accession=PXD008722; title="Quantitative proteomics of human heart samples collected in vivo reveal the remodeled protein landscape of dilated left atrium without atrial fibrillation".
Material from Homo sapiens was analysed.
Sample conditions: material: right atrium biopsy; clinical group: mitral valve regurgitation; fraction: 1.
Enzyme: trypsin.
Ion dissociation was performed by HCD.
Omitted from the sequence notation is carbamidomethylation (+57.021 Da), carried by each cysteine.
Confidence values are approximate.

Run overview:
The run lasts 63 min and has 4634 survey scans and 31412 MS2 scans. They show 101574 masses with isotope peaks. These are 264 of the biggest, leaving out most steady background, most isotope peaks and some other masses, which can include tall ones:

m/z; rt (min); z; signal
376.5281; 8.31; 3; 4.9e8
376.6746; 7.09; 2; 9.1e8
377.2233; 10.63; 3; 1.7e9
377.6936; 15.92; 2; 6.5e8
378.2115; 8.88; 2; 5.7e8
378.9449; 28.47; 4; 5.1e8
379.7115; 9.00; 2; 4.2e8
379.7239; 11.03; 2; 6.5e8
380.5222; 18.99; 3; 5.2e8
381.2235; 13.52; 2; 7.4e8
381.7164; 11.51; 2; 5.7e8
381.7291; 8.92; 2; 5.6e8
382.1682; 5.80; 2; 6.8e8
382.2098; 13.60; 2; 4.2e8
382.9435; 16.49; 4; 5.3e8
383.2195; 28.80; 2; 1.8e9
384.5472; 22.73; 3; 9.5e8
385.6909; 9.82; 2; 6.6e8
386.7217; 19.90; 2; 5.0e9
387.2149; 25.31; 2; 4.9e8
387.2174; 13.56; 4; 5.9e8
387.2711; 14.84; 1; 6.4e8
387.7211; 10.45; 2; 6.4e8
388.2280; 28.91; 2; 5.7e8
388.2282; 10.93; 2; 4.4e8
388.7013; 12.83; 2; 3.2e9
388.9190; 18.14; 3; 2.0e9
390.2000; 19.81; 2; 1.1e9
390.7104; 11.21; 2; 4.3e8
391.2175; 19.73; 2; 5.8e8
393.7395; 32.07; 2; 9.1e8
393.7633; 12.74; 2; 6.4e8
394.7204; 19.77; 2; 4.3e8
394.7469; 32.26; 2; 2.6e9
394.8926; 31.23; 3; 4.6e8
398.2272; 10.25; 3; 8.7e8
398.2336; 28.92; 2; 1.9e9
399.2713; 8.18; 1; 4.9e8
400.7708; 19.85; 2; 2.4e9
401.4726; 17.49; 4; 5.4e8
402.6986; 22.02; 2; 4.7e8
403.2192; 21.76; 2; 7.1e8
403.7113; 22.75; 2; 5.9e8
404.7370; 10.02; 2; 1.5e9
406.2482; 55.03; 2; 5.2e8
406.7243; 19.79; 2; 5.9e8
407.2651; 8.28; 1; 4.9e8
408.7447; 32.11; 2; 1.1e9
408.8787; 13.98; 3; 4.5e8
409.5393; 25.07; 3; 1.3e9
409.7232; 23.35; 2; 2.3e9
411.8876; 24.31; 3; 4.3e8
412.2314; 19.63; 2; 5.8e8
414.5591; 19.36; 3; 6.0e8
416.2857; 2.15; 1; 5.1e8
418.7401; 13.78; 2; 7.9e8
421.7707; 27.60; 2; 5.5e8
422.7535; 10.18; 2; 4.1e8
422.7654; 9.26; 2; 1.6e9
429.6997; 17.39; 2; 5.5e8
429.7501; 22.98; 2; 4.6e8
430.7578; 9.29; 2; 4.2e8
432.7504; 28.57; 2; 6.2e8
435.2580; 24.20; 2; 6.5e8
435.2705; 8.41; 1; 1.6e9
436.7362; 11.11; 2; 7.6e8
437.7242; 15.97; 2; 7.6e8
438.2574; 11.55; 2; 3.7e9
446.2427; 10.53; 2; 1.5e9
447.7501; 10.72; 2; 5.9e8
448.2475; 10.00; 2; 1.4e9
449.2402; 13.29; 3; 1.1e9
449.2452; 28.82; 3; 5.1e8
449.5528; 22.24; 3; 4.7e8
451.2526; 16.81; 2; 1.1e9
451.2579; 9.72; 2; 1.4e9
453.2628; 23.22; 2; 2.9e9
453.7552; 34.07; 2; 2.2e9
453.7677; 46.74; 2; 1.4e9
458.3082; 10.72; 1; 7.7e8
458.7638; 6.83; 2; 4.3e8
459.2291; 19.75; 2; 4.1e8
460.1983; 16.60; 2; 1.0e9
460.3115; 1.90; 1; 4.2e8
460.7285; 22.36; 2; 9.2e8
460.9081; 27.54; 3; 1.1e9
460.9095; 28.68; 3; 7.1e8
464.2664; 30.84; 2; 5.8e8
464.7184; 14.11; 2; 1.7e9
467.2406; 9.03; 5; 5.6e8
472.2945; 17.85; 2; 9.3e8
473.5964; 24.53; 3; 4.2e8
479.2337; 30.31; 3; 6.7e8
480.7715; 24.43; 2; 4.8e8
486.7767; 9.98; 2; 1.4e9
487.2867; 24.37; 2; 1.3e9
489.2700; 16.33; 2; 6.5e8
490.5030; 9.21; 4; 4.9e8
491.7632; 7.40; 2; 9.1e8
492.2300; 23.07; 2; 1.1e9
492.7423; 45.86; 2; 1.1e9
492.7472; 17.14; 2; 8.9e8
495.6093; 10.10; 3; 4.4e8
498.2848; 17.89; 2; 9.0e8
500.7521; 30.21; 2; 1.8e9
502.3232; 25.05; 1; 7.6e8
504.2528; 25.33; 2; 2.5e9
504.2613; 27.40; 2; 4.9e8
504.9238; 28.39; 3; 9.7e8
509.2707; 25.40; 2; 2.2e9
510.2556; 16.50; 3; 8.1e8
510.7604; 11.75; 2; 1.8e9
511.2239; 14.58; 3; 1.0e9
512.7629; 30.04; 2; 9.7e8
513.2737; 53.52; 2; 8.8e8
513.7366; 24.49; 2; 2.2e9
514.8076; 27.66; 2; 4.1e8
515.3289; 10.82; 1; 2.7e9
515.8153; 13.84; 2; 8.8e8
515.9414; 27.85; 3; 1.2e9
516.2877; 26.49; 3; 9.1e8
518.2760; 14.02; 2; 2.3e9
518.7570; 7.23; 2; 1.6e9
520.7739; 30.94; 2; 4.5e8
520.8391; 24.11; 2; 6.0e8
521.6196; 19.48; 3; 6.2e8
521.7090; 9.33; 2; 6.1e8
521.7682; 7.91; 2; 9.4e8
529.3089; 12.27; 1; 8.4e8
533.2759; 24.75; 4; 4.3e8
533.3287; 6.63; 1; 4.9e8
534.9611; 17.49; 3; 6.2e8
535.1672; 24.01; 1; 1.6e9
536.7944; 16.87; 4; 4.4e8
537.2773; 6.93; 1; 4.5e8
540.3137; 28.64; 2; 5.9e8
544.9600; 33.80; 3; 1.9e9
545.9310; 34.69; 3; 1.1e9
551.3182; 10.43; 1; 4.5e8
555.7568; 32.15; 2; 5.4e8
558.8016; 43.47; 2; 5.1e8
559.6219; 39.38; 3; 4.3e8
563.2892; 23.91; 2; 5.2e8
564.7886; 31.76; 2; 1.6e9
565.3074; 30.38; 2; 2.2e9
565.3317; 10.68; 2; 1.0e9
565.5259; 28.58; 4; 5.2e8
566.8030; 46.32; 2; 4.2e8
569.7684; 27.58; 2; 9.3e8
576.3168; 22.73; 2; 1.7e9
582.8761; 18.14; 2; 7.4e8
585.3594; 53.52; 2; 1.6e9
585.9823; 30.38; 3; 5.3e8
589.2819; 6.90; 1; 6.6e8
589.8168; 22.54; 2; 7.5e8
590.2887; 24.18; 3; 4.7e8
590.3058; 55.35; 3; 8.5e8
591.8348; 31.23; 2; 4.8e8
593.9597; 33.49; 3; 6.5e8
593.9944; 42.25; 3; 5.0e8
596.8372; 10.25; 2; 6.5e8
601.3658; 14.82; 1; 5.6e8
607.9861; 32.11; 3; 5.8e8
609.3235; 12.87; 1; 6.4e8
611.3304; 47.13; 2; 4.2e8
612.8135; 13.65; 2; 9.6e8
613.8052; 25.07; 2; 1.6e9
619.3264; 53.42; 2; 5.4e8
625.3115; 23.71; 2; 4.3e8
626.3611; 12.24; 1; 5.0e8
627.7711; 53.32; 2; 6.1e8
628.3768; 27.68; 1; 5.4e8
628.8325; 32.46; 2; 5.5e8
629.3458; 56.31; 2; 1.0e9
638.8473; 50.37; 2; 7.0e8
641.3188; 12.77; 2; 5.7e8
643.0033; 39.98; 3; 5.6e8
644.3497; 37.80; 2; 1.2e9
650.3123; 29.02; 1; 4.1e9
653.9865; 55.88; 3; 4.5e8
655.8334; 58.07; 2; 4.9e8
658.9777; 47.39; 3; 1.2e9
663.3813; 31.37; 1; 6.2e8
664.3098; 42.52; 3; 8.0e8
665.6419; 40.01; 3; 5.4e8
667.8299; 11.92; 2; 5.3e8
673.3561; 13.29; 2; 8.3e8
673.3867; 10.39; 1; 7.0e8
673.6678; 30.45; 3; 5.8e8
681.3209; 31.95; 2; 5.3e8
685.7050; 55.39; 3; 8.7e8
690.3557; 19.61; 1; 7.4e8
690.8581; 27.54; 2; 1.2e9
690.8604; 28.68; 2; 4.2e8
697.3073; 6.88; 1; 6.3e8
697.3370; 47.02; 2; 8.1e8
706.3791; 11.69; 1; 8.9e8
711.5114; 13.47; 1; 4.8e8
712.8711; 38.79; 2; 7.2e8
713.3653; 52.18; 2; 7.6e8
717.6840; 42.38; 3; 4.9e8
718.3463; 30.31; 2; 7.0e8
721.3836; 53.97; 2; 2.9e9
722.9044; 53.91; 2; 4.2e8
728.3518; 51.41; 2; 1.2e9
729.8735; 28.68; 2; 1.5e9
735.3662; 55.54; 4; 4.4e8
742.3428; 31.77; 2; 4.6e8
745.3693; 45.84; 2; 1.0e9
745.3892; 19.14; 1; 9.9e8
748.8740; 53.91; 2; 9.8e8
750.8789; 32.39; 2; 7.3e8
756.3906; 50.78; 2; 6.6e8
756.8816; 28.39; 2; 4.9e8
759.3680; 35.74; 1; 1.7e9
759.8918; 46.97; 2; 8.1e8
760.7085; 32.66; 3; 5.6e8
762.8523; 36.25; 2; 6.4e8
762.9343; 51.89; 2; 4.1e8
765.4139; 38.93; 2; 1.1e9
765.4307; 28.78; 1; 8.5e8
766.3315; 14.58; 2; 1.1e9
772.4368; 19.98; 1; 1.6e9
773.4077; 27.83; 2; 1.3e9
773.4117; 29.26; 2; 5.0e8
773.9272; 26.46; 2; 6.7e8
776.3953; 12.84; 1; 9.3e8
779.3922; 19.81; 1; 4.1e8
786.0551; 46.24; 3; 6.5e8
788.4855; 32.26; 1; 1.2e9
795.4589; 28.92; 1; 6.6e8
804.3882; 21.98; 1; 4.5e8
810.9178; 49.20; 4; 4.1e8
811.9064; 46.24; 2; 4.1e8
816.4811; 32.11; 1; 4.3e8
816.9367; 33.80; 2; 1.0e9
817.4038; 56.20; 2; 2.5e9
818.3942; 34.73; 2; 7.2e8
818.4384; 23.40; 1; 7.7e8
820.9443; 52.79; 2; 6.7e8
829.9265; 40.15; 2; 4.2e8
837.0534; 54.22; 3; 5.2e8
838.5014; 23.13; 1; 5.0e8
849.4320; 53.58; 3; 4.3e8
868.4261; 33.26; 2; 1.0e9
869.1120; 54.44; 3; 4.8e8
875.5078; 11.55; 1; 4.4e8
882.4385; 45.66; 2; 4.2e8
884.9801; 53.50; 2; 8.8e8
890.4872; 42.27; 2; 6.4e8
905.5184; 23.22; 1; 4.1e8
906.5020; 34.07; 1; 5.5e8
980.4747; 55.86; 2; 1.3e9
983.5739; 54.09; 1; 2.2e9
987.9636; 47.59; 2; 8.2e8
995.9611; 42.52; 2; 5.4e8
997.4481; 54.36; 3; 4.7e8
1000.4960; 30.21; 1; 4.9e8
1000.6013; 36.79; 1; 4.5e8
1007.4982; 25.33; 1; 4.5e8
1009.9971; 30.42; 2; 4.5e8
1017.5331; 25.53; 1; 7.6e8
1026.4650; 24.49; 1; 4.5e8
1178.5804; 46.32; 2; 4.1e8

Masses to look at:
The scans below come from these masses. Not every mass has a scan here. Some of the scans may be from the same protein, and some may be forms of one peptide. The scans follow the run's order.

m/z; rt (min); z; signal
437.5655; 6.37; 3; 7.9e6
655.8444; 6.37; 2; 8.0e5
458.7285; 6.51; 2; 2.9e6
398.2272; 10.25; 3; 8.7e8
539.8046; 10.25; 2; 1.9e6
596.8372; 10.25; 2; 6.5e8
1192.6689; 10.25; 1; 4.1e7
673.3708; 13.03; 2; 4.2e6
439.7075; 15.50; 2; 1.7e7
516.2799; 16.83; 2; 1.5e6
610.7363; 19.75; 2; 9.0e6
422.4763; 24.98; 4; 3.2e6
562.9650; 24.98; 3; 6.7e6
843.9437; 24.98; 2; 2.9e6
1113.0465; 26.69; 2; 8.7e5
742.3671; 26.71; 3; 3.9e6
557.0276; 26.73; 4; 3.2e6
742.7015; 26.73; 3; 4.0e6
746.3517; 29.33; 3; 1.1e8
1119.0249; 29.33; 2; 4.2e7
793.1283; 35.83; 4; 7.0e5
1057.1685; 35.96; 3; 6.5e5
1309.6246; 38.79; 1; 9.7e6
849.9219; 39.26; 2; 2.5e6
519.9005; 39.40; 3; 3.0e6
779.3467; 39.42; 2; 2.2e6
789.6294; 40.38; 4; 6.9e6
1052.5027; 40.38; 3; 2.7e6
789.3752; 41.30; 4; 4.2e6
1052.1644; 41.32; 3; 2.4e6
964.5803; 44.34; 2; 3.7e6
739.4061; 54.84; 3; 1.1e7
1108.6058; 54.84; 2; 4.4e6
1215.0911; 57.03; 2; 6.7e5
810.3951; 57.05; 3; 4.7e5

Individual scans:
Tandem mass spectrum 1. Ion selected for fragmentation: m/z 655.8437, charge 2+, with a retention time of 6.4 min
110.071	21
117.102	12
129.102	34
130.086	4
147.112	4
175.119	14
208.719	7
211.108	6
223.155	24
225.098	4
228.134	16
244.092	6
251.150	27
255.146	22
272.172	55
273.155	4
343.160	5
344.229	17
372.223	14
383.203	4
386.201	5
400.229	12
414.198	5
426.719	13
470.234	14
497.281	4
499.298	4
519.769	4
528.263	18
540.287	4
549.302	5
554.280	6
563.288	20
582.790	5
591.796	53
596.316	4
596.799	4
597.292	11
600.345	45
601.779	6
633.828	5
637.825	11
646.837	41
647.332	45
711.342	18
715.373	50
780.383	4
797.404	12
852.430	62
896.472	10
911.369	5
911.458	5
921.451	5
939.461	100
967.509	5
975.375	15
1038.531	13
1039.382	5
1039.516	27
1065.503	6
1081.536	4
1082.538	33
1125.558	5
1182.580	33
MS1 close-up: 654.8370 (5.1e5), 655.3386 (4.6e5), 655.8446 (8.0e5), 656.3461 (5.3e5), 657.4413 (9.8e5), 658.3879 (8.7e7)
Annotation: 939.461 = y8, 852.430 = y7, 272.172 = y2, 591.796 = y11++, 715.373 = y6, 647.332 = precursor-NH3++, 600.345 = y5, 646.837 = precursor-H2O++, 1182.580 = y11, 1039.516 = b10, 255.146 = b3-H2O, 110.071 = imm H, 563.288 = y10++, 711.342 = b7, 344.229 = a4, 228.134 = internal-VQ, 175.119 = y1, 372.223 = b4, 470.234 = y8++, 1038.531 = y9, 426.719 = y7++, 400.229 = y3, 554.280 = y10-H2O++, 1125.558 = y10, 582.790 = y11-H2O++, 921.451 = y8-H2O, 911.458 = b9, 596.316 = b6, 519.769 = y9++, 499.298 = y4, 273.155 = b3, 383.203 = y3-NH3, 225.098 = internal-SH
First choice: KGSVSHDTVQPR
ID confidence: 99%

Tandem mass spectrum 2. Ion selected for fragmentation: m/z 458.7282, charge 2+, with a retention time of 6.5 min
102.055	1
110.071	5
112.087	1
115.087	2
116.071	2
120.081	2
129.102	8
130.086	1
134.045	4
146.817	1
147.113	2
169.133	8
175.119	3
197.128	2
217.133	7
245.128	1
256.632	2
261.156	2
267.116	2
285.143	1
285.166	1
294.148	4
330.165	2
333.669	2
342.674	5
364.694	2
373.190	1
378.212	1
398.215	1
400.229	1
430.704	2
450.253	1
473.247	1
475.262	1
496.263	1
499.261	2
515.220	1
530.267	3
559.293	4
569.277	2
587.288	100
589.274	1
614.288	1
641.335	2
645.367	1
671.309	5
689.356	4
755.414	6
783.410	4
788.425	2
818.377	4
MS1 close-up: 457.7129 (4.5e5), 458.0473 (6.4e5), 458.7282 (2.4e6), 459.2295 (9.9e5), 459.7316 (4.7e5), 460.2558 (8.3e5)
Annotation: 587.288 = b6, 169.133 = internal-PV-CO, 755.414 = a8, 342.674 = b7++, 294.148 = b6++, 134.045 = y1, 783.410 = b8, 559.293 = a6, 530.267 = b5, 330.165 = y3, 569.277 = b6-H2O, 333.669 = b7-H2O++, 256.632 = b5-H2O++, 197.128 = internal-PV, 473.247 = b4, 285.143 = b6-H2O++, 112.087 = imm R-NH3, 285.166 = b2
First choice: RQTSGGPVD
ID confidence: 98%

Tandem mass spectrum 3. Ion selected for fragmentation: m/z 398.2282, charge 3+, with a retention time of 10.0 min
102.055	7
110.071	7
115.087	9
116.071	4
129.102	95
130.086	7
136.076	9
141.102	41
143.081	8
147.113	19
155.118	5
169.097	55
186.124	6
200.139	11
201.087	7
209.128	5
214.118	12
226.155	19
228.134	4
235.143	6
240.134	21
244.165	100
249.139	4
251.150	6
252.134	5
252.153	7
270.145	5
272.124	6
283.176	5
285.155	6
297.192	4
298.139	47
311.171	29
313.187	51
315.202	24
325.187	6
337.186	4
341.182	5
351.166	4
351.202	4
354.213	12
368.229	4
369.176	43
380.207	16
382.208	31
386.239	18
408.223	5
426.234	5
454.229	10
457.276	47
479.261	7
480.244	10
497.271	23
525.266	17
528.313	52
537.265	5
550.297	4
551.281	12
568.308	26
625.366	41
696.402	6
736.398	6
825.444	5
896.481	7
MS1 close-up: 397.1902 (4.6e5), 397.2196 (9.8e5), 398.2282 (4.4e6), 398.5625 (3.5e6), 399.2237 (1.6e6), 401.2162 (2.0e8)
Annotation: 244.165 = y2, 129.102 = y1-H2O, 169.097 = internal-PA, 528.313 = y6, 313.187 = y7++, 298.139 = internal-PAE, 457.276 = y5, 369.176 = internal-PAEA, 625.366 = y7, 141.102 = internal-PA-CO, 382.208 = internal-PAAAA, 311.171 = internal-APAA, 568.308 = b6, 315.202 = y3, 497.271 = b5, 240.134 = b5-H2O++, 147.113 = y1, 226.155 = y2-H2O, 386.239 = y4, 551.281 = b6-NH3, 214.118 = internal-AAA, 200.139 = b2, 480.244 = b5-NH3, 115.087 = internal-AA-CO, 143.081 = internal-AA, 102.055 = imm E, 479.261 = b5-H2O, 130.086 = y1-NH3, 201.087 = internal-AE, 896.481 = y10, 285.155 = internal-AAAA, 736.398 = b8, 272.124 = internal-AEA, 696.402 = y8, 426.234 = internal-KPAE, 825.444 = y9, 537.265 = internal-PAEAPA, 368.229 = b4, 297.192 = b3, 550.297 = b6-H2O, 249.139 = b5++, 351.202 = b4-NH3
First choice: AKPAEAPAAAAPK
ID confidence: 99%

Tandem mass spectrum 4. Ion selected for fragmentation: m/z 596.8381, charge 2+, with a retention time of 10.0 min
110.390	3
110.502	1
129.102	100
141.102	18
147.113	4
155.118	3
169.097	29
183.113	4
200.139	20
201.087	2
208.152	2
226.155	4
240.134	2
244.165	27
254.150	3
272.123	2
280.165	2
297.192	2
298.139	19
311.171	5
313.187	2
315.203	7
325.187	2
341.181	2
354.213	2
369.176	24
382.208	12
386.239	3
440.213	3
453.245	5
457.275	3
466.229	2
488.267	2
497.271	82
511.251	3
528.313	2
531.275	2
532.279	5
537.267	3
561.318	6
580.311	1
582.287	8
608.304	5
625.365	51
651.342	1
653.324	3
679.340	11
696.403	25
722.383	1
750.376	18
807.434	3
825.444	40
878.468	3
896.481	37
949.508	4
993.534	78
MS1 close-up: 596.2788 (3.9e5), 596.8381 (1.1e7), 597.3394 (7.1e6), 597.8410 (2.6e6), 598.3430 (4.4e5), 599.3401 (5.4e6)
Same neutral mass as scan 3, in a different charge state and at about the same time. Shared peaks include that scan's y4, y5, y6, y7, y7++, y8, y9 and y10.
Annotation: 129.102 = y1-H2O, 497.271 = b5, 993.534 = y11, 625.365 = y7, 825.444 = y9, 896.481 = y10, 169.097 = internal-PA, 244.165 = y2, 696.403 = y8, 369.176 = internal-PAEA, 200.139 = b2, 298.139 = internal-PAE, 141.102 = internal-PA-CO, 382.208 = internal-PAAAA, 315.203 = y3, 561.318 = y12++, 311.171 = internal-APAA, 226.155 = y2-H2O, 183.113 = b2-NH3, 147.113 = y1, 949.508 = b11, 878.468 = b10, 386.239 = y4, 807.434 = b9, 537.267 = internal-PAEAPA, 457.275 = y5, 201.087 = internal-AE, 240.134 = internal-APA, 280.165 = b3-NH3, 272.123 = internal-AEA, 313.187 = y7++, 466.229 = internal-PAEAP, 488.267 = y11-H2O++, 528.313 = y6, 297.192 = b3
First choice: AKPAEAPAAAAPK
ID confidence: 99%

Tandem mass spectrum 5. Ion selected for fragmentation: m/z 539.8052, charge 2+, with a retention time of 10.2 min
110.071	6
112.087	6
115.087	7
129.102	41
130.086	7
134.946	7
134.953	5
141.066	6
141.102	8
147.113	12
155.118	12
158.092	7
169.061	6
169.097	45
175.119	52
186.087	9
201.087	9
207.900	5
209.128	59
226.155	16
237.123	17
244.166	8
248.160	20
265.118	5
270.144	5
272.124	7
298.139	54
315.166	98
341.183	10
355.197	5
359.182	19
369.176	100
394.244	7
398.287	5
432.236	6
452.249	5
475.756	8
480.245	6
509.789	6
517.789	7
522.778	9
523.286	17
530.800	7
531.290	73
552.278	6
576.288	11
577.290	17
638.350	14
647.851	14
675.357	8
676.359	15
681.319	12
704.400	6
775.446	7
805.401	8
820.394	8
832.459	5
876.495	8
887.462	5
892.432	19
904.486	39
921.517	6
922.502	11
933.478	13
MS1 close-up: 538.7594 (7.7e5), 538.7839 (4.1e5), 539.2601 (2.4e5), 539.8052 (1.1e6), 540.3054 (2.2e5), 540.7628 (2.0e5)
Annotation: 531.290 = precursor-NH3++, 175.119 = y1, 904.486 = b7, 933.478 = y7-NH3, 681.319 = y5, 876.495 = a7, 820.394 = y6-NH3, 475.756 = y7++, 158.092 = y1-NH3, 775.446 = b6, 530.800 = precursor-H2O++, 552.278 = y4, 112.087 = imm R-NH3, 887.462 = b7-NH3, 398.287 = b3
First choice: KLRETFER
ID confidence: 98%

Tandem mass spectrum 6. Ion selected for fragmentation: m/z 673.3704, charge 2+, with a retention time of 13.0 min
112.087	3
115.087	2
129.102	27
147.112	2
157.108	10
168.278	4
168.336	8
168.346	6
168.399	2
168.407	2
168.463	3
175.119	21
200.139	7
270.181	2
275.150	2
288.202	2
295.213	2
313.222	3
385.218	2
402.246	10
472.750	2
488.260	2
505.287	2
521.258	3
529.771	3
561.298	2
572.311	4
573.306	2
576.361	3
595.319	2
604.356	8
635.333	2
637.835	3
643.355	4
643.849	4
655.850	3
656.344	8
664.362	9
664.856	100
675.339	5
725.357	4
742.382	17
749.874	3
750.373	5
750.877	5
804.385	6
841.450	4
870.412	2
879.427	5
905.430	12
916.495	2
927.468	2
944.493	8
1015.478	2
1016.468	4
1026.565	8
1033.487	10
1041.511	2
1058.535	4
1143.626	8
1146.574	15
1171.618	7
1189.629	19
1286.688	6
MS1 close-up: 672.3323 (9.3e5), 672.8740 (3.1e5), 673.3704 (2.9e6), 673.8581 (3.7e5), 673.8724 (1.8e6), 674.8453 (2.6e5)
Annotation: 664.856 = precursor-NH3++, 175.119 = y1, 1189.629 = y10, 742.382 = y6, 402.246 = y3, 157.108 = y1-H2O, 664.362 = precursor-H2O++, 1143.626 = a10, 1026.565 = y9, 944.493 = b8, 604.356 = b5, 1171.618 = b10, 841.450 = y7, 1058.535 = b9, 725.357 = y6-NH3, 521.258 = b9-NH3++, 112.087 = imm R-NH3, 529.771 = b9++, 576.361 = a5, 505.287 = b4, 916.495 = a8, 288.202 = y2, 595.319 = y10++, 488.260 = b4-NH3, 927.468 = b8-NH3, 1041.511 = b9-NH3, 385.218 = y3-NH3, 472.750 = b8++
First choice: RYGKVPNENIR
ID confidence: 99%
Likely co-fragmented peptide: AKLQTENGELSR (2+, m/z 673.36): 200.139 = b2, 313.222 = b3, 561.298 = y5, 675.339 = y6, 804.385 = y7, 905.430 = y8, 1033.487 = y9, 1146.574 = y10

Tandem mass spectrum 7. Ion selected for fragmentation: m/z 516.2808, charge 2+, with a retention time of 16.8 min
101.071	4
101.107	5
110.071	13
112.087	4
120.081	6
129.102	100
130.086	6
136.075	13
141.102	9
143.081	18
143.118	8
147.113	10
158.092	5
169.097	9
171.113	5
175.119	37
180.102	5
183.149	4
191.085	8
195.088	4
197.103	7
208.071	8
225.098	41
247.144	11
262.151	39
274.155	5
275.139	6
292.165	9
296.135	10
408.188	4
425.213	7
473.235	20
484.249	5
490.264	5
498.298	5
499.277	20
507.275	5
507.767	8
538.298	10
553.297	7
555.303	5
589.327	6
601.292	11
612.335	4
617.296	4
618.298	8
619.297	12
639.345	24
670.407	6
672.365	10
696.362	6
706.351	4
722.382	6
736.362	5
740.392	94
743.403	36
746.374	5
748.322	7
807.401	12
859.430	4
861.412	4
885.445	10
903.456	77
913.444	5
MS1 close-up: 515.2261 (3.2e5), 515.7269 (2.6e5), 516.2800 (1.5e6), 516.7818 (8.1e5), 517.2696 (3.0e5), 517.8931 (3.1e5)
Annotation: 740.392 = y6, 903.456 = y7, 175.119 = y1, 639.345 = y5, 136.075 = imm Y, 885.445 = y7-H2O, 538.298 = y4, 292.165 = b2, 507.767 = precursor-NH3++, 425.213 = y3, 275.139 = b2-NH3, 722.382 = y6-H2O, 101.107 = a1, 274.155 = b2-H2O, 507.275 = precursor-H2O++, 158.092 = y1-NH3, 408.188 = y3-NH3, 112.087 = imm R-NH3
First choice: KYTTLSYR
ID confidence: 99%

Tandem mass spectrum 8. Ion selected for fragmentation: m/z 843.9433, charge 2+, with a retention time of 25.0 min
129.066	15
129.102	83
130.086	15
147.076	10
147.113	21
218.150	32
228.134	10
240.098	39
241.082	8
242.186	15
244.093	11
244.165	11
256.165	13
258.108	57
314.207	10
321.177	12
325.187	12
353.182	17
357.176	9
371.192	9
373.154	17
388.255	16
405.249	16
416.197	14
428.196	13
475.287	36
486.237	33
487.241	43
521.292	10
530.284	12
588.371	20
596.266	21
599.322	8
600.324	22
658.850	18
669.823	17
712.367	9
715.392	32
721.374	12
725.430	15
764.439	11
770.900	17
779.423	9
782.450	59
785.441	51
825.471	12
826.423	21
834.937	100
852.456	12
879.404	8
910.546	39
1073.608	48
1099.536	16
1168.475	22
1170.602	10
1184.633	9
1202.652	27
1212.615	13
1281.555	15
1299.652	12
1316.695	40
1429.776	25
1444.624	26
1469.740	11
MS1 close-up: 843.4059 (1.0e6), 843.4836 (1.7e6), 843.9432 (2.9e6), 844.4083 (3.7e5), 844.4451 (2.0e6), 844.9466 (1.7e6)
Annotation: 834.937 = precursor-H2O++, 129.102 = y1-H2O, 782.450 = y8, 258.108 = b2, 1073.608 = y10, 1316.695 = y12, 240.098 = b2-H2O, 910.546 = y9, 475.287 = y5, 715.392 = y13++, 218.150 = y2, 1202.652 = y11, 1429.776 = y13, 596.266 = b5-H2O, 147.113 = y1, 588.371 = y6, 658.850 = y12++, 669.823 = b12-H2O++, 353.182 = b3-H2O, 388.255 = y4, 130.086 = y1-NH3, 725.430 = y7, 244.093 = internal-NE, 1469.740 = b13, 764.439 = y8-H2O, 228.134 = internal-LN, 314.207 = y3-NH3, 1184.633 = y11-H2O, 357.176 = internal-LNE, 779.423 = y14++, 371.192 = b3, 241.082 = b2-NH3
First choice: EQLNEYKGHLSGLAK
ID confidence: 99%

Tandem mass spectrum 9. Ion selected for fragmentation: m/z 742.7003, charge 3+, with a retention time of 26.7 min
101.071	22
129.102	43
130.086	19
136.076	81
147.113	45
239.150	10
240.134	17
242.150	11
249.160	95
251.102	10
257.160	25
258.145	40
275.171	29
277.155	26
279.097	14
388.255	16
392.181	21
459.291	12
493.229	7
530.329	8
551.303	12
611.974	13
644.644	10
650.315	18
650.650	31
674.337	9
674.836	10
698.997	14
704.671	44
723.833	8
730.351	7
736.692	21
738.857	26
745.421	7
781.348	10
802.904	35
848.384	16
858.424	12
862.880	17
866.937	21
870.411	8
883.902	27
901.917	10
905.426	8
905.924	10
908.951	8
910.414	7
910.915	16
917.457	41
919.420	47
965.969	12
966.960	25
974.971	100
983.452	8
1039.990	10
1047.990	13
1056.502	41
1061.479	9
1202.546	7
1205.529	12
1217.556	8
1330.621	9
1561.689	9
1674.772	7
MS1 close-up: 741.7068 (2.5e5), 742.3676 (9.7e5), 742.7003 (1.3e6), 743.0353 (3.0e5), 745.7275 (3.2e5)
Annotation: 974.971 = y17++, 249.160 = a2, 136.076 = imm Y, 919.420 = b16++, 147.113 = y1, 704.671 = y18+++, 129.102 = y1-H2O, 917.457 = y16++, 1056.502 = y18++, 258.145 = y2-NH3, 802.904 = y14++, 650.650 = y17+++ M+1, 275.171 = y2, 883.902 = b15++, 277.155 = b2, 738.857 = y13++, 966.960 = b17-H2O++, 257.160 = y2-H2O, 101.071 = imm Q, 866.937 = y15++, 736.692 = precursor-NH3+++, 392.181 = b3, 130.086 = y1-NH3, 650.315 = y17+++, 910.915 = b16-NH3++, 388.255 = y3, 848.384 = b14++, 279.097 = internal-YD, 1047.990 = y18-NH3++, 611.974 = y16+++, 551.303 = y10++, 965.969 = y17-H2O++, 459.291 = y4, 858.424 = y15-NH3++, 242.150 = internal-LQ, 251.102 = internal-YD-CO, 1039.990 = b18++, 674.836 = y12++ M+1, 674.337 = y12++, 908.951 = y16-NH3++, 530.329 = y5, 910.414 = b16-H2O++, 745.421 = y7, 730.351 = y13-NH3++, 493.229 = b4
First choice: IYDTQKEMDREASQAALQK via the M+1 peak
ID confidence: 99%

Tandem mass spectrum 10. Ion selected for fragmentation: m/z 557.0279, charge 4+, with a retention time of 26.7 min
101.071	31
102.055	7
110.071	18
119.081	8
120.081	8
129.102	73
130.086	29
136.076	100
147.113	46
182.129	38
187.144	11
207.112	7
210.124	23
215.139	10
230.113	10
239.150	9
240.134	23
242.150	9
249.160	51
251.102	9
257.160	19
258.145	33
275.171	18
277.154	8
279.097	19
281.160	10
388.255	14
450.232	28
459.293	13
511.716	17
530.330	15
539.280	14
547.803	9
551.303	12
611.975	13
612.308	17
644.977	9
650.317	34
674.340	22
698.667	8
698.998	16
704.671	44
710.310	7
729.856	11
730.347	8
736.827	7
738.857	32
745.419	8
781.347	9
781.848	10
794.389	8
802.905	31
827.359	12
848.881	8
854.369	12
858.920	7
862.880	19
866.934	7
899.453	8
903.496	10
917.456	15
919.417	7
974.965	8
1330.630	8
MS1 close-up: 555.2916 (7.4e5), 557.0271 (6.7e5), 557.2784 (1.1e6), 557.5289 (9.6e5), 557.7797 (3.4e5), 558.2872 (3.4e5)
Annotation: 136.076 = imm Y, 129.102 = y1-H2O, 249.160 = a2, 147.113 = y1, 704.671 = y18+++, 650.317 = y17+++, 258.145 = y2-NH3, 738.857 = y13++, 101.071 = imm Q, 802.905 = y14++, 130.086 = y1-NH3, 674.340 = y12++, 279.097 = internal-YD, 257.160 = y2-H2O, 275.171 = y2, 612.308 = y16+++ M+1, 917.456 = y16++, 530.330 = y5, 388.255 = y3, 459.293 = y4, 611.975 = y16+++, 551.303 = y10++, 729.856 = y13-H2O++, 230.113 = internal-TQ, 251.102 = internal-YD-CO, 242.150 = internal-LQ, 730.347 = y13-NH3++, 794.389 = y14-NH3++, 745.419 = y7, 1330.630 = y12-NH3, 277.154 = b2, 974.965 = y17++, 866.934 = y15++, 102.055 = imm E, 919.417 = b16++
First choice: IYDTQKEMDREASQAALQK
ID confidence: 99%

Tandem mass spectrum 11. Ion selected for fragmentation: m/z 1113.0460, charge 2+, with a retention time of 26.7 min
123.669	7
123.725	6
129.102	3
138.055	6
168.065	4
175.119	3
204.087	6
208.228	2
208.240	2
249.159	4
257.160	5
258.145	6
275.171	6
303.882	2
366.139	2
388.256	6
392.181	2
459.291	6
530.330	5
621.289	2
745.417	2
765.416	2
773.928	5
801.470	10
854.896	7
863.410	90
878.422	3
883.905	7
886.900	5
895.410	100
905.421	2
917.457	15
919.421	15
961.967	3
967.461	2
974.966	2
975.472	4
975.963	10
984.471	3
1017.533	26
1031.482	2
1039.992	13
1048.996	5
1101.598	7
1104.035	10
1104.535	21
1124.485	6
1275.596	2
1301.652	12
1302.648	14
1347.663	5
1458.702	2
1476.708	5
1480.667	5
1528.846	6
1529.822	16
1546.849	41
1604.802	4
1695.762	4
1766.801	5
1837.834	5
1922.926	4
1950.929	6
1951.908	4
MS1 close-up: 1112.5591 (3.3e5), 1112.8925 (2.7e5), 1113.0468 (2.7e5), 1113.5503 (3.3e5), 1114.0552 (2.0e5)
Same neutral mass as scan 10, at another charge and at about the same time. Recurring here: scan 10's b16++, y2, y3, y4, y5, y7, y16++ and y17++.
Annotation: 1104.535 = precursor-NH3++, 919.421 = b16++, 917.457 = y16++, 1039.992 = b18++, 975.963 = b17++, 1104.035 = precursor-H2O++, 1101.598 = y10, 883.905 = b15++, 258.145 = y2-NH3, 388.256 = y3, 459.291 = y4, 1950.929 = b17, 1124.485 = b9, 275.171 = y2, 1837.834 = b16, 1766.801 = b15, 1476.708 = y13, 530.330 = y5, 1480.667 = b12, 1347.663 = y12, 257.160 = y2-H2O, 249.159 = a2, 1922.926 = a17, 1604.802 = y14, 975.472 = y17++ M+1, 1695.762 = b14, 129.102 = y1-H2O, 878.422 = b7, 745.417 = y7, 1458.702 = y13-H2O, 392.181 = b3, 1031.482 = b18-NH3++, 974.966 = y17++, 621.289 = b5
First choice: IYDTQKEMDREASQAALQK
ID confidence: 99%

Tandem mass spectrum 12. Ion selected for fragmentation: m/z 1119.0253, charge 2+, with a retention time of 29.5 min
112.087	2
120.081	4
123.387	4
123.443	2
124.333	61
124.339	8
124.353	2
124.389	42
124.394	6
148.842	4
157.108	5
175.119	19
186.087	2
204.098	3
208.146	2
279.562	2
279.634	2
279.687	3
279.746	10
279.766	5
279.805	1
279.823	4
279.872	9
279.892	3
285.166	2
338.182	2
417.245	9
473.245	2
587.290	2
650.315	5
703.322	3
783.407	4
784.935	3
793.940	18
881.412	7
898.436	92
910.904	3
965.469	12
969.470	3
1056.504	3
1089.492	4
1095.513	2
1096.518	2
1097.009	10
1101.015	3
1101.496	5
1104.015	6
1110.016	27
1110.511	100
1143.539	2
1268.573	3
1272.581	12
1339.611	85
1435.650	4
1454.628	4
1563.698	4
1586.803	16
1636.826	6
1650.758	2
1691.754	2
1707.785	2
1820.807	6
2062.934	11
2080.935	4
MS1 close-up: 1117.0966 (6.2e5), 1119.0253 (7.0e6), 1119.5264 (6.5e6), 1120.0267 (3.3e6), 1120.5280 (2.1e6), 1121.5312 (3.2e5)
Relative to scan 2, this peptide measures about 1320.59 Da heavier. Recurring here: scan 2's b2, b4, b6 and b8. Moved by the same mass: scan 2's y1 to 1454.628 (y12 here), y3 to 1650.758 (y14 here).
Annotation: 1110.511 = precursor-NH3++, 898.436 = b9, 1339.611 = y11, 1110.016 = precursor-H2O++, 175.119 = y1, 965.469 = y7, 1272.581 = b13, 2062.934 = b19, 417.245 = y3, 881.412 = b9-NH3, 1820.807 = b17, 157.108 = y1-H2O, 1435.650 = b14, 1563.698 = b15, 783.407 = b8, 2080.935 = y19, 1454.628 = y12, 1056.504 = b11, 910.904 = b17++, 1268.573 = y10, 969.470 = b10, 1707.785 = y15, 473.245 = b4, 112.087 = imm R-NH3, 1143.539 = b12, 285.166 = b2, 1691.754 = b16, 587.290 = b6, 1650.758 = y14
First choice: RQTSGGPVDASSEYQQELER
ID confidence: 99%

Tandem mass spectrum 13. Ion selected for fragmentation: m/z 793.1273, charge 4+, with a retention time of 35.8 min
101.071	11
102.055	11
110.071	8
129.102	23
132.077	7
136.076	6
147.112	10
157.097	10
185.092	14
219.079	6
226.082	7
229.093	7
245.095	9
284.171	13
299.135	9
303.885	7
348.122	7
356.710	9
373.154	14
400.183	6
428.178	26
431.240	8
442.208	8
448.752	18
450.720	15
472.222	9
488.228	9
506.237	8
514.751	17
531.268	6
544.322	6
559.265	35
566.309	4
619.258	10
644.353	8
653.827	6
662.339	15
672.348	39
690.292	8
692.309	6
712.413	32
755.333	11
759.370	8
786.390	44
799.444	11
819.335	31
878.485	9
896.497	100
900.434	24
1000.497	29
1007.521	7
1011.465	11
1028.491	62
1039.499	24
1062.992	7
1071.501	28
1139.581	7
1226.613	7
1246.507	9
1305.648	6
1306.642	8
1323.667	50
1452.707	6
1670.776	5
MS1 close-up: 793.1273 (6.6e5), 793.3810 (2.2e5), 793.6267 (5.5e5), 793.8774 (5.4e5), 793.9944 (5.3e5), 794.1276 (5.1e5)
Annotation: 896.497 = y8, 1028.491 = b9, 1323.667 = y12, 786.390 = b7, 672.348 = b6, 559.265 = b5, 712.413 = y6, 1000.497 = a9, 1071.501 = y19++, 428.178 = internal-EPSN, 900.434 = b8, 1039.499 = y19-CH4SO++, 129.102 = y1-H2O, 448.752 = y8++, 514.751 = b9++, 450.720 = b8++, 662.339 = y12++, 185.092 = internal-PS, 373.154 = internal-QPM(ox), 284.171 = y2, 101.071 = imm Q, 102.055 = imm E, 799.444 = y7, 1011.465 = b9-NH3, 147.112 = y1, 157.097 = internal-PS-CO, 619.258 = internal-PM(ox)QVM(ox), 299.135 = internal-PSN, 245.095 = internal-PM(ox), 356.710 = y6++, 472.222 = internal-PM(ox)QV, 488.228 = b4, 878.485 = y8-H2O, 442.208 = b8-NH3++, 110.071 = imm H, 431.240 = y3, 506.237 = b9-NH3++, 644.353 = a6, 690.292 = internal-PM(ox)QVM(ox)A, 1306.642 = y12-NH3, 1226.613 = y11, 348.122 = internal-M(ox)AE, 229.093 = internal-NN, 1062.992 = y19-NH3++, 1007.521 = y9-H2O, 1139.581 = y10, 1452.707 = y13, 544.322 = y4, 692.309 = b12-NH3++, 219.079 = internal-M(ox)A, 653.827 = y12-NH3++, 1305.648 = y12-H2O, 531.268 = a5, 1670.776 = y15, 566.309 = internal-PALFH
First choice: MREAALNNQPM(ox)QVM(ox)AEPSNEPSPALFHK
ID confidence: 99%

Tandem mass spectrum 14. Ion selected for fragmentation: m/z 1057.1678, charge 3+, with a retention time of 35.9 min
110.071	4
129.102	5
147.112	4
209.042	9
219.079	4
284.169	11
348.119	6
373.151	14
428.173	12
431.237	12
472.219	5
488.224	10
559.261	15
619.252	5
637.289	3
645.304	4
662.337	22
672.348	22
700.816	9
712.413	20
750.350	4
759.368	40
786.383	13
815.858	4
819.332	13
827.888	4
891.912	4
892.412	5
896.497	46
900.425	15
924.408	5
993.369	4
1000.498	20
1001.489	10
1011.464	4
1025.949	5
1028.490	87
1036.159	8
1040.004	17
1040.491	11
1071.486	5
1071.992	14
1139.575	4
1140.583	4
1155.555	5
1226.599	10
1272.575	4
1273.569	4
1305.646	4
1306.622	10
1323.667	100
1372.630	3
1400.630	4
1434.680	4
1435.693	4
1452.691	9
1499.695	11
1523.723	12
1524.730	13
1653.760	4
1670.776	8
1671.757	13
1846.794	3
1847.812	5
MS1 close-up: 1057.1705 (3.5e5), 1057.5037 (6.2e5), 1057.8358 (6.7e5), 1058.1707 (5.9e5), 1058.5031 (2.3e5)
The same neutral mass as scan 13, at another charge and at about the same time. The peaks in common include scan 13's y8, y10, y11, y12, y12++, y13, y15 and y19++.
Annotation: 1323.667 = y12, 1028.490 = b9, 896.497 = y8, 662.337 = y12++, 672.348 = b6, 712.413 = y6, 900.425 = b8, 559.261 = b5, 373.151 = internal-QPM(ox), 786.383 = b7, 1524.730 = y14 M+1, 428.173 = internal-EPSN, 431.237 = y3, 1523.723 = y14, 284.169 = y2, 1499.695 = b13, 488.224 = b4, 1306.622 = y12-NH3, 1226.599 = y11, 700.816 = b12++, 1452.691 = y13, 1670.776 = y15, 348.119 = internal-M(ox)AE, 1847.812 = b16 M+1, 472.219 = internal-PM(ox)QV, 1071.486 = y19++, 129.102 = y1-H2O, 619.252 = internal-PM(ox)QVM(ox), 1435.693 = y13-NH3, 750.350 = b13++, 1305.646 = y12-H2O, 1140.583 = y10 M+1, 1434.680 = y13-H2O, 1400.630 = b12, 110.071 = imm H, 1653.760 = y15-NH3, 219.079 = internal-M(ox)A, 1273.569 = b11 M+1, 1139.575 = y10, 147.112 = y1, 1272.575 = b11, 1011.464 = b9-NH3, 1372.630 = a12, 1846.794 = b16
First choice: MREAALNNQPM(ox)QVM(ox)AEPSNEPSPALFHK
ID confidence: 99%

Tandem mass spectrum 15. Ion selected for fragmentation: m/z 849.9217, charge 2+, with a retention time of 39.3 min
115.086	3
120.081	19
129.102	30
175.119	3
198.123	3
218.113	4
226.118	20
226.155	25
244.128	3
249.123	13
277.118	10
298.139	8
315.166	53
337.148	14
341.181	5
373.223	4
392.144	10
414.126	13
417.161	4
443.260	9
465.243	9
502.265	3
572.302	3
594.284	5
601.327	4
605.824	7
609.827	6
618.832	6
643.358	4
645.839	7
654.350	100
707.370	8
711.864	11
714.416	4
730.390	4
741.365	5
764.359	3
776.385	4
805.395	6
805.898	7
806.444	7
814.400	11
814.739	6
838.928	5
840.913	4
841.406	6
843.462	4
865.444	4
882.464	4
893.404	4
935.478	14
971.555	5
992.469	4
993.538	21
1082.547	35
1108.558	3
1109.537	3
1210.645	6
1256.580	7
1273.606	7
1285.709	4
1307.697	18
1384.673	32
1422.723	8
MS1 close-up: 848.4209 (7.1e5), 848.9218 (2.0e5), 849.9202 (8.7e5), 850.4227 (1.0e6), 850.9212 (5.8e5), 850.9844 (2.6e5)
Annotation: 654.350 = y11++, 315.166 = y3, 1082.547 = y9, 1384.673 = b11, 226.155 = internal-PK, 226.118 = internal-PQ, 120.081 = imm F, 1307.697 = y11, 935.478 = y8, 249.123 = a2, 711.864 = y12++, 277.118 = b2, 392.144 = b3, 443.260 = y4, 298.139 = y3-NH3, 1422.723 = y12, 707.370 = y6, 805.898 = b13++ M+1, 806.444 = y7, 645.839 = y11-NH3++, 605.824 = y10++, 1256.580 = b10, 841.406 = precursor-NH3++, 1210.645 = y10, 805.395 = b13++, 741.365 = b12++, 594.284 = y5, 341.181 = internal-DPK, 776.385 = y13++, 893.404 = b7, 218.113 = y2, 840.913 = precursor-H2O++, 373.223 = internal-PKF, 992.469 = b8, 714.416 = internal-PKFEVI, 198.123 = internal-PQ-CO, 764.359 = b6, 502.265 = internal-PKFE
First choice: FEDPKFEVIEKPQA and a sodium ion in place of a proton (+21.982 Da), position not fixed by the fragments
ID confidence: 90%

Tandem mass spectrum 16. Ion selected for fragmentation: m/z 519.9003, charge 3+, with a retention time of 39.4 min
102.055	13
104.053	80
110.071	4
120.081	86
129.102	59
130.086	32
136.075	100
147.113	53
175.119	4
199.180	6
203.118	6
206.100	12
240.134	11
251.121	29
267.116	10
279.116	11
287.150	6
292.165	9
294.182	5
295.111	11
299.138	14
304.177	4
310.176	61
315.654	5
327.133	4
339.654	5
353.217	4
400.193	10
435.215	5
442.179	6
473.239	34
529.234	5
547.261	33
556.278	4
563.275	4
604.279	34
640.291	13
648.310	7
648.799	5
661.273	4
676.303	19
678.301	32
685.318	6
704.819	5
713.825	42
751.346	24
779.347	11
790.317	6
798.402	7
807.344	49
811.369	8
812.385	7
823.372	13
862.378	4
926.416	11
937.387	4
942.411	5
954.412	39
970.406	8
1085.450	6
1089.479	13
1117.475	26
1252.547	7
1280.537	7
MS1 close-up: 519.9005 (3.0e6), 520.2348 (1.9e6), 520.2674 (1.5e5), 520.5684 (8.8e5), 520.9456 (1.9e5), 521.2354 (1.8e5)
Annotation: 136.075 = imm Y, 120.081 = imm F, 104.053 = imm M, 310.176 = y2, 129.102 = y1-H2O, 147.113 = y1, 807.344 = b6, 713.825 = y10++, 954.412 = b7, 473.239 = y3, 604.279 = y4, 547.261 = internal-FRQN(deam), 130.086 = y1-NH3, 678.301 = b5, 251.121 = a2, 751.346 = y5, 299.138 = internal-YY-CO, 640.291 = y9++, 102.055 = imm E, 779.347 = precursor++, 279.116 = b2, 926.416 = a7, 295.111 = internal-MY, 400.193 = internal-RQN(deam), 267.116 = internal-MY-CO, 292.165 = y2-H2O, 1085.450 = b8, 442.179 = internal-FMY, 790.317 = b6-NH3, 435.215 = b3, 529.234 = internal-RQN(deam)E, 339.654 = b5++, 704.819 = y10-H2O++, 937.387 = b7-NH3, 661.273 = b5-NH3, 327.133 = internal-YY, 563.275 = b4, 304.177 = internal-FR, 862.378 = y6-H2O
First choice: MFRQN(deam)EFMYYK
ID confidence: 90%
Lower-ranked matches: MFRQ(deam)NEFMYYK - 10%
The site of the modification is ambiguous.

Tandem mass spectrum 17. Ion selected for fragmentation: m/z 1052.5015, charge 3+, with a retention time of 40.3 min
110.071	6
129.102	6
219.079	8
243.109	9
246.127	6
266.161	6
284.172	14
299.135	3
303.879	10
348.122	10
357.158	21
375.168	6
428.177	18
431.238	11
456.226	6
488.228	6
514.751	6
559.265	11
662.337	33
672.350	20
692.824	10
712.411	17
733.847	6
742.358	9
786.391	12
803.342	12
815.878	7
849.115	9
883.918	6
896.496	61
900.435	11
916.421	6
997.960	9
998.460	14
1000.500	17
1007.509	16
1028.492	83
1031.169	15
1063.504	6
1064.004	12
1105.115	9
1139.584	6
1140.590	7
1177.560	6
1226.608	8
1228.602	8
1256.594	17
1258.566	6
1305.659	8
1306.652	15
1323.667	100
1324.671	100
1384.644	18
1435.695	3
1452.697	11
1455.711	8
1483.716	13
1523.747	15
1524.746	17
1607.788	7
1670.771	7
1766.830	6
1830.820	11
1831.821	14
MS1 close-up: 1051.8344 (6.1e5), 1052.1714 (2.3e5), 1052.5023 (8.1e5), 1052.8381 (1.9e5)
Annotation: 1324.671 = y12 M+1, 1323.667 = y12, 1028.492 = b9, 896.496 = y8, 662.337 = y12++, 357.158 = internal-QPM, 672.350 = b6, 428.177 = internal-EPSN, 1384.644 = b12, 712.411 = y6, 1524.746 = y14 M+1, 1256.594 = b11, 1000.500 = a9, 1523.747 = y14, 1306.652 = y12-NH3, 1831.821 = b16 M+1, 284.172 = y2, 1483.716 = b13, 786.391 = b7, 1064.004 = y19++ M+1, 1830.820 = b16, 559.265 = b5, 1452.697 = y13, 900.435 = b8, 431.238 = y3, 692.824 = b12++, 348.122 = internal-M(ox)AE, 742.358 = b13++, 243.109 = internal-NQ, 1226.608 = y11, 1455.711 = a13, 219.079 = internal-M(ox)A, 1305.659 = y12-H2O, 815.878 = b14++, 1140.590 = y10 M+1, 1670.771 = y15, 488.228 = b4, 456.226 = internal-PMQV, 110.071 = imm H, 266.161 = y2-H2O, 375.168 = internal-QVM(ox), 129.102 = y1-H2O, 1139.584 = y10, 514.751 = b9++, 1063.504 = y19++, 1766.830 = b16-CH4SO, 733.847 = b13-NH3++, 299.135 = internal-PSN
First choice: MREAALNNQPMQVM(ox)AEPSNEPSPALFHK via the M+2 peak
ID confidence: 99%

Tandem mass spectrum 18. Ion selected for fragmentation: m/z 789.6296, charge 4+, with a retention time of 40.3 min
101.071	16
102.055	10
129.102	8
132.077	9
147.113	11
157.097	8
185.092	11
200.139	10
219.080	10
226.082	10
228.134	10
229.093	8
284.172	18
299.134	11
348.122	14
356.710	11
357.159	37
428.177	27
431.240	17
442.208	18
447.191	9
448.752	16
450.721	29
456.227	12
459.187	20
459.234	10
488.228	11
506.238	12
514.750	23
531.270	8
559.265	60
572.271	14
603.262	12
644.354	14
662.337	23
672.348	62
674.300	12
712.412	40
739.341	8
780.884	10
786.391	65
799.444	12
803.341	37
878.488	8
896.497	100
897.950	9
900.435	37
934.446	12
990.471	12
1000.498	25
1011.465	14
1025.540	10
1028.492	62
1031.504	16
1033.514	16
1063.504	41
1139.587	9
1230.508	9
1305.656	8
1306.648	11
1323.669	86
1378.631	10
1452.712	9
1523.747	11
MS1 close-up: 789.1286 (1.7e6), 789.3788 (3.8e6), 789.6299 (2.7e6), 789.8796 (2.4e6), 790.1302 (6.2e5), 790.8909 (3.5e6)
Annotation: 896.497 = y8, 1323.669 = y12, 786.391 = b7, 1028.492 = b9, 672.348 = b6, 559.265 = b5, 1063.504 = y19++, 712.412 = y6, 900.435 = b8, 450.721 = b8++, 428.177 = internal-EPSN, 1000.498 = a9, 514.750 = b9++, 662.337 = y12++, 284.172 = y2, 442.208 = b8-NH3++, 431.240 = y3, 448.752 = y8++, 1031.504 = y19-CH4SO++, 101.071 = imm Q, 644.354 = a6, 1011.465 = b9-NH3, 799.444 = y7, 506.238 = b9-NH3++, 603.262 = internal-PM(ox)QVM, 674.300 = internal-PM(ox)QVMA, 299.134 = internal-PSN, 488.228 = b4, 356.710 = y6++, 147.113 = y1, 185.092 = internal-PS, 1523.747 = y14, 1306.648 = y12-NH3, 200.139 = internal-LN-CO, 102.055 = imm E, 1025.540 = y9, 228.134 = internal-LN, 1139.587 = y10, 1452.712 = y13, 531.270 = a5, 229.093 = internal-NN, 129.102 = y1-H2O, 157.097 = internal-PS-CO, 1305.656 = y12-H2O, 878.488 = y8-H2O
First choice: MREAALNNQPM(ox)QVMAEPSNEPSPALFHK via the M+2 peak
ID confidence: 50%
Lower-ranked matches: MREAALNNQPMQVM(ox)AEPSNEPSPALFHK via the M+2 peak - 45%
The site of the modification is ambiguous.

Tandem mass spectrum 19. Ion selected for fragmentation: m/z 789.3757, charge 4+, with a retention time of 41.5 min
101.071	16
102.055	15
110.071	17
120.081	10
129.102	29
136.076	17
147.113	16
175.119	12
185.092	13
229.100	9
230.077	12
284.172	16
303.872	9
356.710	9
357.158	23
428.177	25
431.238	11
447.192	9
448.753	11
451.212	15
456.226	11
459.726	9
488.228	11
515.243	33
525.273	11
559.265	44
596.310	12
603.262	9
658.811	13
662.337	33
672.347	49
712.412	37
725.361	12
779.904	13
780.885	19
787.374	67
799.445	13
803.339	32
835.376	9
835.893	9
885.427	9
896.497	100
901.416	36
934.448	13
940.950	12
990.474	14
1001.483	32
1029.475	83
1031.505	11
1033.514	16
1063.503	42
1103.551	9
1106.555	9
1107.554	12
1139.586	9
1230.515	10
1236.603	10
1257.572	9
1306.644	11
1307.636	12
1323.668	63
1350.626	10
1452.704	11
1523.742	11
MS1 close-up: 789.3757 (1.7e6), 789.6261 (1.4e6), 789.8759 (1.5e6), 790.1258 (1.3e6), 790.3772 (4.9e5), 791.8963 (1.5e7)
Against scan 13, this peptide measures about 15.01 Da lighter. Recurring here: that scan's y6++, y7, y8, y8++, y10, y12, y12++ and y13.
Annotation: 896.497 = y8, 1029.475 = b9, 787.374 = b7, 1323.668 = y12, 672.347 = b6, 559.265 = b5, 1063.503 = y19++, 712.412 = y6, 901.416 = b8, 515.243 = b9++, 662.337 = y12++, 1001.483 = a9, 129.102 = y1-H2O, 428.177 = internal-EPSN, 357.158 = internal-QPM, 110.071 = imm H, 147.113 = y1, 101.071 = imm Q, 284.172 = y2, 451.212 = b8++, 102.055 = imm E, 799.445 = y7, 185.092 = internal-PS, 230.077 = internal-N(deam)N, 940.950 = y17-NH3++, 448.753 = y8++, 1523.742 = y14, 456.226 = internal-PMQV, 1306.644 = y12-NH3, 488.228 = b4, 1031.505 = y19-CH4SO++, 431.238 = y3, 1452.704 = y13, 120.081 = imm F, 835.893 = y15++, 356.710 = y6++, 229.100 = internal-PM, 447.192 = internal-VM(ox)AE, 1139.586 = y10, 885.427 = y16++, 603.262 = internal-PMQVM(ox), 1257.572 = b11
First choice: MREAALN(deam)NQPMQVM(ox)AEPSNEPSPALFHK
ID confidence: 95%

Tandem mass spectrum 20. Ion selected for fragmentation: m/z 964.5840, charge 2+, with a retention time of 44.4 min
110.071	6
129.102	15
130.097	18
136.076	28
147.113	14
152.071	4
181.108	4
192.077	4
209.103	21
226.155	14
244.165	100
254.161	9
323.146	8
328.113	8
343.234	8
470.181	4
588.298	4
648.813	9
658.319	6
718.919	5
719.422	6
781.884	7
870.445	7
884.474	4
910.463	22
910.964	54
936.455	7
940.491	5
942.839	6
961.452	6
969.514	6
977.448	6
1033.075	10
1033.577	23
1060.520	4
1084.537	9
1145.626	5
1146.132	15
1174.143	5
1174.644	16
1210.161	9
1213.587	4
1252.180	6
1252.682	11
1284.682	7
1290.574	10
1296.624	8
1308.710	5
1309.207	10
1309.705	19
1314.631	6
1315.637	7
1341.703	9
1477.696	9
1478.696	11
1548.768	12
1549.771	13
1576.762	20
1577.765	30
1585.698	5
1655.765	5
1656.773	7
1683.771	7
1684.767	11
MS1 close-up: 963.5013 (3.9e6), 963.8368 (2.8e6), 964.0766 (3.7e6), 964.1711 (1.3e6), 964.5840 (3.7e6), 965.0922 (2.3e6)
Annotation: -
First choice: unassigned

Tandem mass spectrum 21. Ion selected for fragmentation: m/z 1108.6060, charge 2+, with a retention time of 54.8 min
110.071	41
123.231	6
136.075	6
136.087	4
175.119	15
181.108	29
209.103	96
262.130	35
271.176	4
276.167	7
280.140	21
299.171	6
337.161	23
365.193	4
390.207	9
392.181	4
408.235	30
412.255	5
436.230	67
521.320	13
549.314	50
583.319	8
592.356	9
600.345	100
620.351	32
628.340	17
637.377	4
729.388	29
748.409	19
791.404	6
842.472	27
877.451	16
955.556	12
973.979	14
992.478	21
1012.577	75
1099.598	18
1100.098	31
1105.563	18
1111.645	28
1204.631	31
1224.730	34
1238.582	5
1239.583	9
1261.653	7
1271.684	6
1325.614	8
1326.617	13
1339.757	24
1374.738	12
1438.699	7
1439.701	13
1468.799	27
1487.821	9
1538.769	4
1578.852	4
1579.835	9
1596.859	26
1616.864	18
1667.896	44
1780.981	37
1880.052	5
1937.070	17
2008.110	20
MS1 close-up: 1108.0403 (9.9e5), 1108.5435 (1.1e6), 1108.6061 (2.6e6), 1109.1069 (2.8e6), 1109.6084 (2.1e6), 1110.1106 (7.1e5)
Annotation: 600.345 = y5, 209.103 = b2, 1012.577 = y9, 436.230 = b5, 549.314 = b6, 1667.896 = y15, 110.071 = imm H, 1780.981 = y16, 262.130 = b3-H2O, 1224.730 = y11, 620.351 = b7, 1100.098 = precursor-NH3++, 1204.631 = b12, 408.235 = a5, 181.108 = a2, 729.388 = y6, 1111.645 = y10, 842.472 = y7, 1468.799 = y13, 1596.859 = y14, 1339.757 = y12, 337.161 = b4, 280.140 = b3, 992.478 = b10, 2008.110 = y19, 748.409 = b8, 1099.598 = precursor-H2O++, 1105.563 = b11, 1616.864 = b16, 1937.070 = y18, 877.451 = b9, 175.119 = y1, 521.320 = a6, 1374.738 = b14, 955.556 = y8, 390.207 = y3, 1487.821 = b15, 1579.835 = y14-NH3, 592.356 = a7, 583.319 = y5-NH3, 276.167 = y2, 1261.653 = b13, 299.171 = internal-AAGV, 412.255 = internal-VLAQ, 1880.052 = y17, 1578.852 = y14-H2O
First choice: HAAGVLAQEDLVGLLEPINTR
ID confidence: 99%
Likely co-fragmented peptide: DLYANTVLSGGTTMYPGIADR (2+, m/z 1108.04): 392.181 = b3, 628.340 = y6, 791.404 = y7, 1238.582 = y12, 1325.614 = y13, 1438.699 = y14

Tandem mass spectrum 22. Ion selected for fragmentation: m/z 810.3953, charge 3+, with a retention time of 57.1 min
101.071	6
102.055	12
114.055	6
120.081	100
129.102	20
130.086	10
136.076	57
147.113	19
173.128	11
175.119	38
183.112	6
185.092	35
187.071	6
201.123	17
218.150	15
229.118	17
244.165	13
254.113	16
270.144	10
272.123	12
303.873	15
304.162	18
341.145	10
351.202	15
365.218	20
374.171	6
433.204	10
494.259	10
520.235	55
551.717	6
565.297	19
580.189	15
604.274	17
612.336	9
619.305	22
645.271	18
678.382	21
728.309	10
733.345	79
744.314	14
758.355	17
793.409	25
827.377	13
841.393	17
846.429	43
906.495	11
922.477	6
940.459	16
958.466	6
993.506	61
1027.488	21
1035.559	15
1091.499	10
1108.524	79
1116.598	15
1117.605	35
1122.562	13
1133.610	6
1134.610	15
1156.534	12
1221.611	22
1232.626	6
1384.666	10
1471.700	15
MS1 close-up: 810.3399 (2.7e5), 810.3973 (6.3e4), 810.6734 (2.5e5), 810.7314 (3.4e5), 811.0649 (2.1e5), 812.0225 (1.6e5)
Annotation: 120.081 = imm F, 733.345 = y6, 1108.524 = y9, 993.506 = y8, 136.076 = imm Y, 520.235 = y4, 846.429 = y7, 175.119 = y1, 1221.611 = y10, 619.305 = y5, 1027.488 = b10-H2O, 645.271 = b6, 304.162 = y2, 201.123 = b2, 229.118 = internal-ID, 841.393 = b8-H2O, 758.355 = b7, 940.459 = b9-H2O, 1471.700 = y12, 102.055 = imm E, 173.128 = a2, 433.204 = y3, 1384.666 = y11, 1091.499 = y9-NH3, 187.071 = internal-EG, 183.112 = b2-H2O, 958.466 = b9
First choice: ISEGEELTVSYIDFLNVSEER
ID confidence: 99%

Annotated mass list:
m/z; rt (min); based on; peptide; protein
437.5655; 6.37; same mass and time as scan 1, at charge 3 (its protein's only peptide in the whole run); KGSVSHDTVQPR; REPS1 (rests on one peptide)
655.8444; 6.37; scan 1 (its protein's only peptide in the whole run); KGSVSHDTVQPR; REPS1 (rests on one peptide)
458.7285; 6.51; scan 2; RQTSGGPVD; ATP5PF
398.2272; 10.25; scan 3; AKPAEAPAAAAPK; DLST
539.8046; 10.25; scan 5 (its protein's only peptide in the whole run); KLRETFER; WBP11 (rests on one peptide)
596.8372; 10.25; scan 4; AKPAEAPAAAAPK; DLST
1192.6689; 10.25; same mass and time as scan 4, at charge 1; AKPAEAPAAAAPK; DLST
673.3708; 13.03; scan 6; RYGKVPNENIR; SMYD1
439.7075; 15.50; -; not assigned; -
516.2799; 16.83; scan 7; KYTTLSYR; AAK1 (or a close relative)
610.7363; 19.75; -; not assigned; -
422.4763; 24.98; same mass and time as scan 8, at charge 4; EQLNEYKGHLSGLAK; PLEC
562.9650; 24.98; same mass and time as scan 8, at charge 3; EQLNEYKGHLSGLAK; PLEC
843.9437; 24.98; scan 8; EQLNEYKGHLSGLAK; PLEC
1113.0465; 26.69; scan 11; IYDTQKEMDREASQAALQK; CES2
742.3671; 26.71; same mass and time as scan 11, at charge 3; IYDTQKEMDREASQAALQK; CES2
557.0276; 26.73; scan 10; IYDTQKEMDREASQAALQK; CES2
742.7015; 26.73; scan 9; IYDTQKEMDREASQAALQK via the M+1 peak; CES2
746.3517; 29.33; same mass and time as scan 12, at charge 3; RQTSGGPVDASSEYQQELER; ATP5PF
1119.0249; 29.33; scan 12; RQTSGGPVDASSEYQQELER; ATP5PF
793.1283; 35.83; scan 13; MREAALNNQPM(ox)QVM(ox)AEPSNEPSPALFHK; SMYD1
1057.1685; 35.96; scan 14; MREAALNNQPM(ox)QVM(ox)AEPSNEPSPALFHK; SMYD1
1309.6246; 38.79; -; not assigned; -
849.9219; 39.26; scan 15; FEDPKFEVIEKPQA with a sodium ion in place of a proton (+21.982 Da) (unlocalised); ATP5PF
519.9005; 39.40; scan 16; MFRQN(deam)EFMYYK (site uncertain); SMYD1
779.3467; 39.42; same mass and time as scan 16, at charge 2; MFRQN(deam)EFMYYK (site uncertain); SMYD1
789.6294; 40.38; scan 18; MREAALNNQPM(ox)QVMAEPSNEPSPALFHK via the M+2 peak (site uncertain); SMYD1
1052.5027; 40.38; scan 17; MREAALNNQPMQVM(ox)AEPSNEPSPALFHK via the M+2 peak; SMYD1
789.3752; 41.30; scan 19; MREAALN(deam)NQPMQVM(ox)AEPSNEPSPALFHK; SMYD1
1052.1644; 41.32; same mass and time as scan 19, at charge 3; MREAALN(deam)NQPMQVM(ox)AEPSNEPSPALFHK; SMYD1
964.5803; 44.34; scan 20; not assigned; -
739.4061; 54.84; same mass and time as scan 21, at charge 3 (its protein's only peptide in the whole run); HAAGVLAQEDLVGLLEPINTR; HYI (rests on one peptide)
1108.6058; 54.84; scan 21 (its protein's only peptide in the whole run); HAAGVLAQEDLVGLLEPINTR; HYI (rests on one peptide)
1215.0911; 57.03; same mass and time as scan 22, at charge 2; ISEGEELTVSYIDFLNVSEER; SMYD1
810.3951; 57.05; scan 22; ISEGEELTVSYIDFLNVSEER; SMYD1

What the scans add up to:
- Scans 2, 12 and 15: 3 peptides of ATP synthase peripheral stalk subunit F6, mitochondrial (ATP5PF, P18859). These scans cover residues 54-73 and 95-108 of its 108 residues.
- Scans 6, 13, 14, 16, 17, 18, 19 and 22: 4 peptides of Histone-lysine N-methyltransferase SMYD1 (SMYD1, Q8NB12). These scans cover residues 95-105, 242-262 and 450-488 of its 490 residues.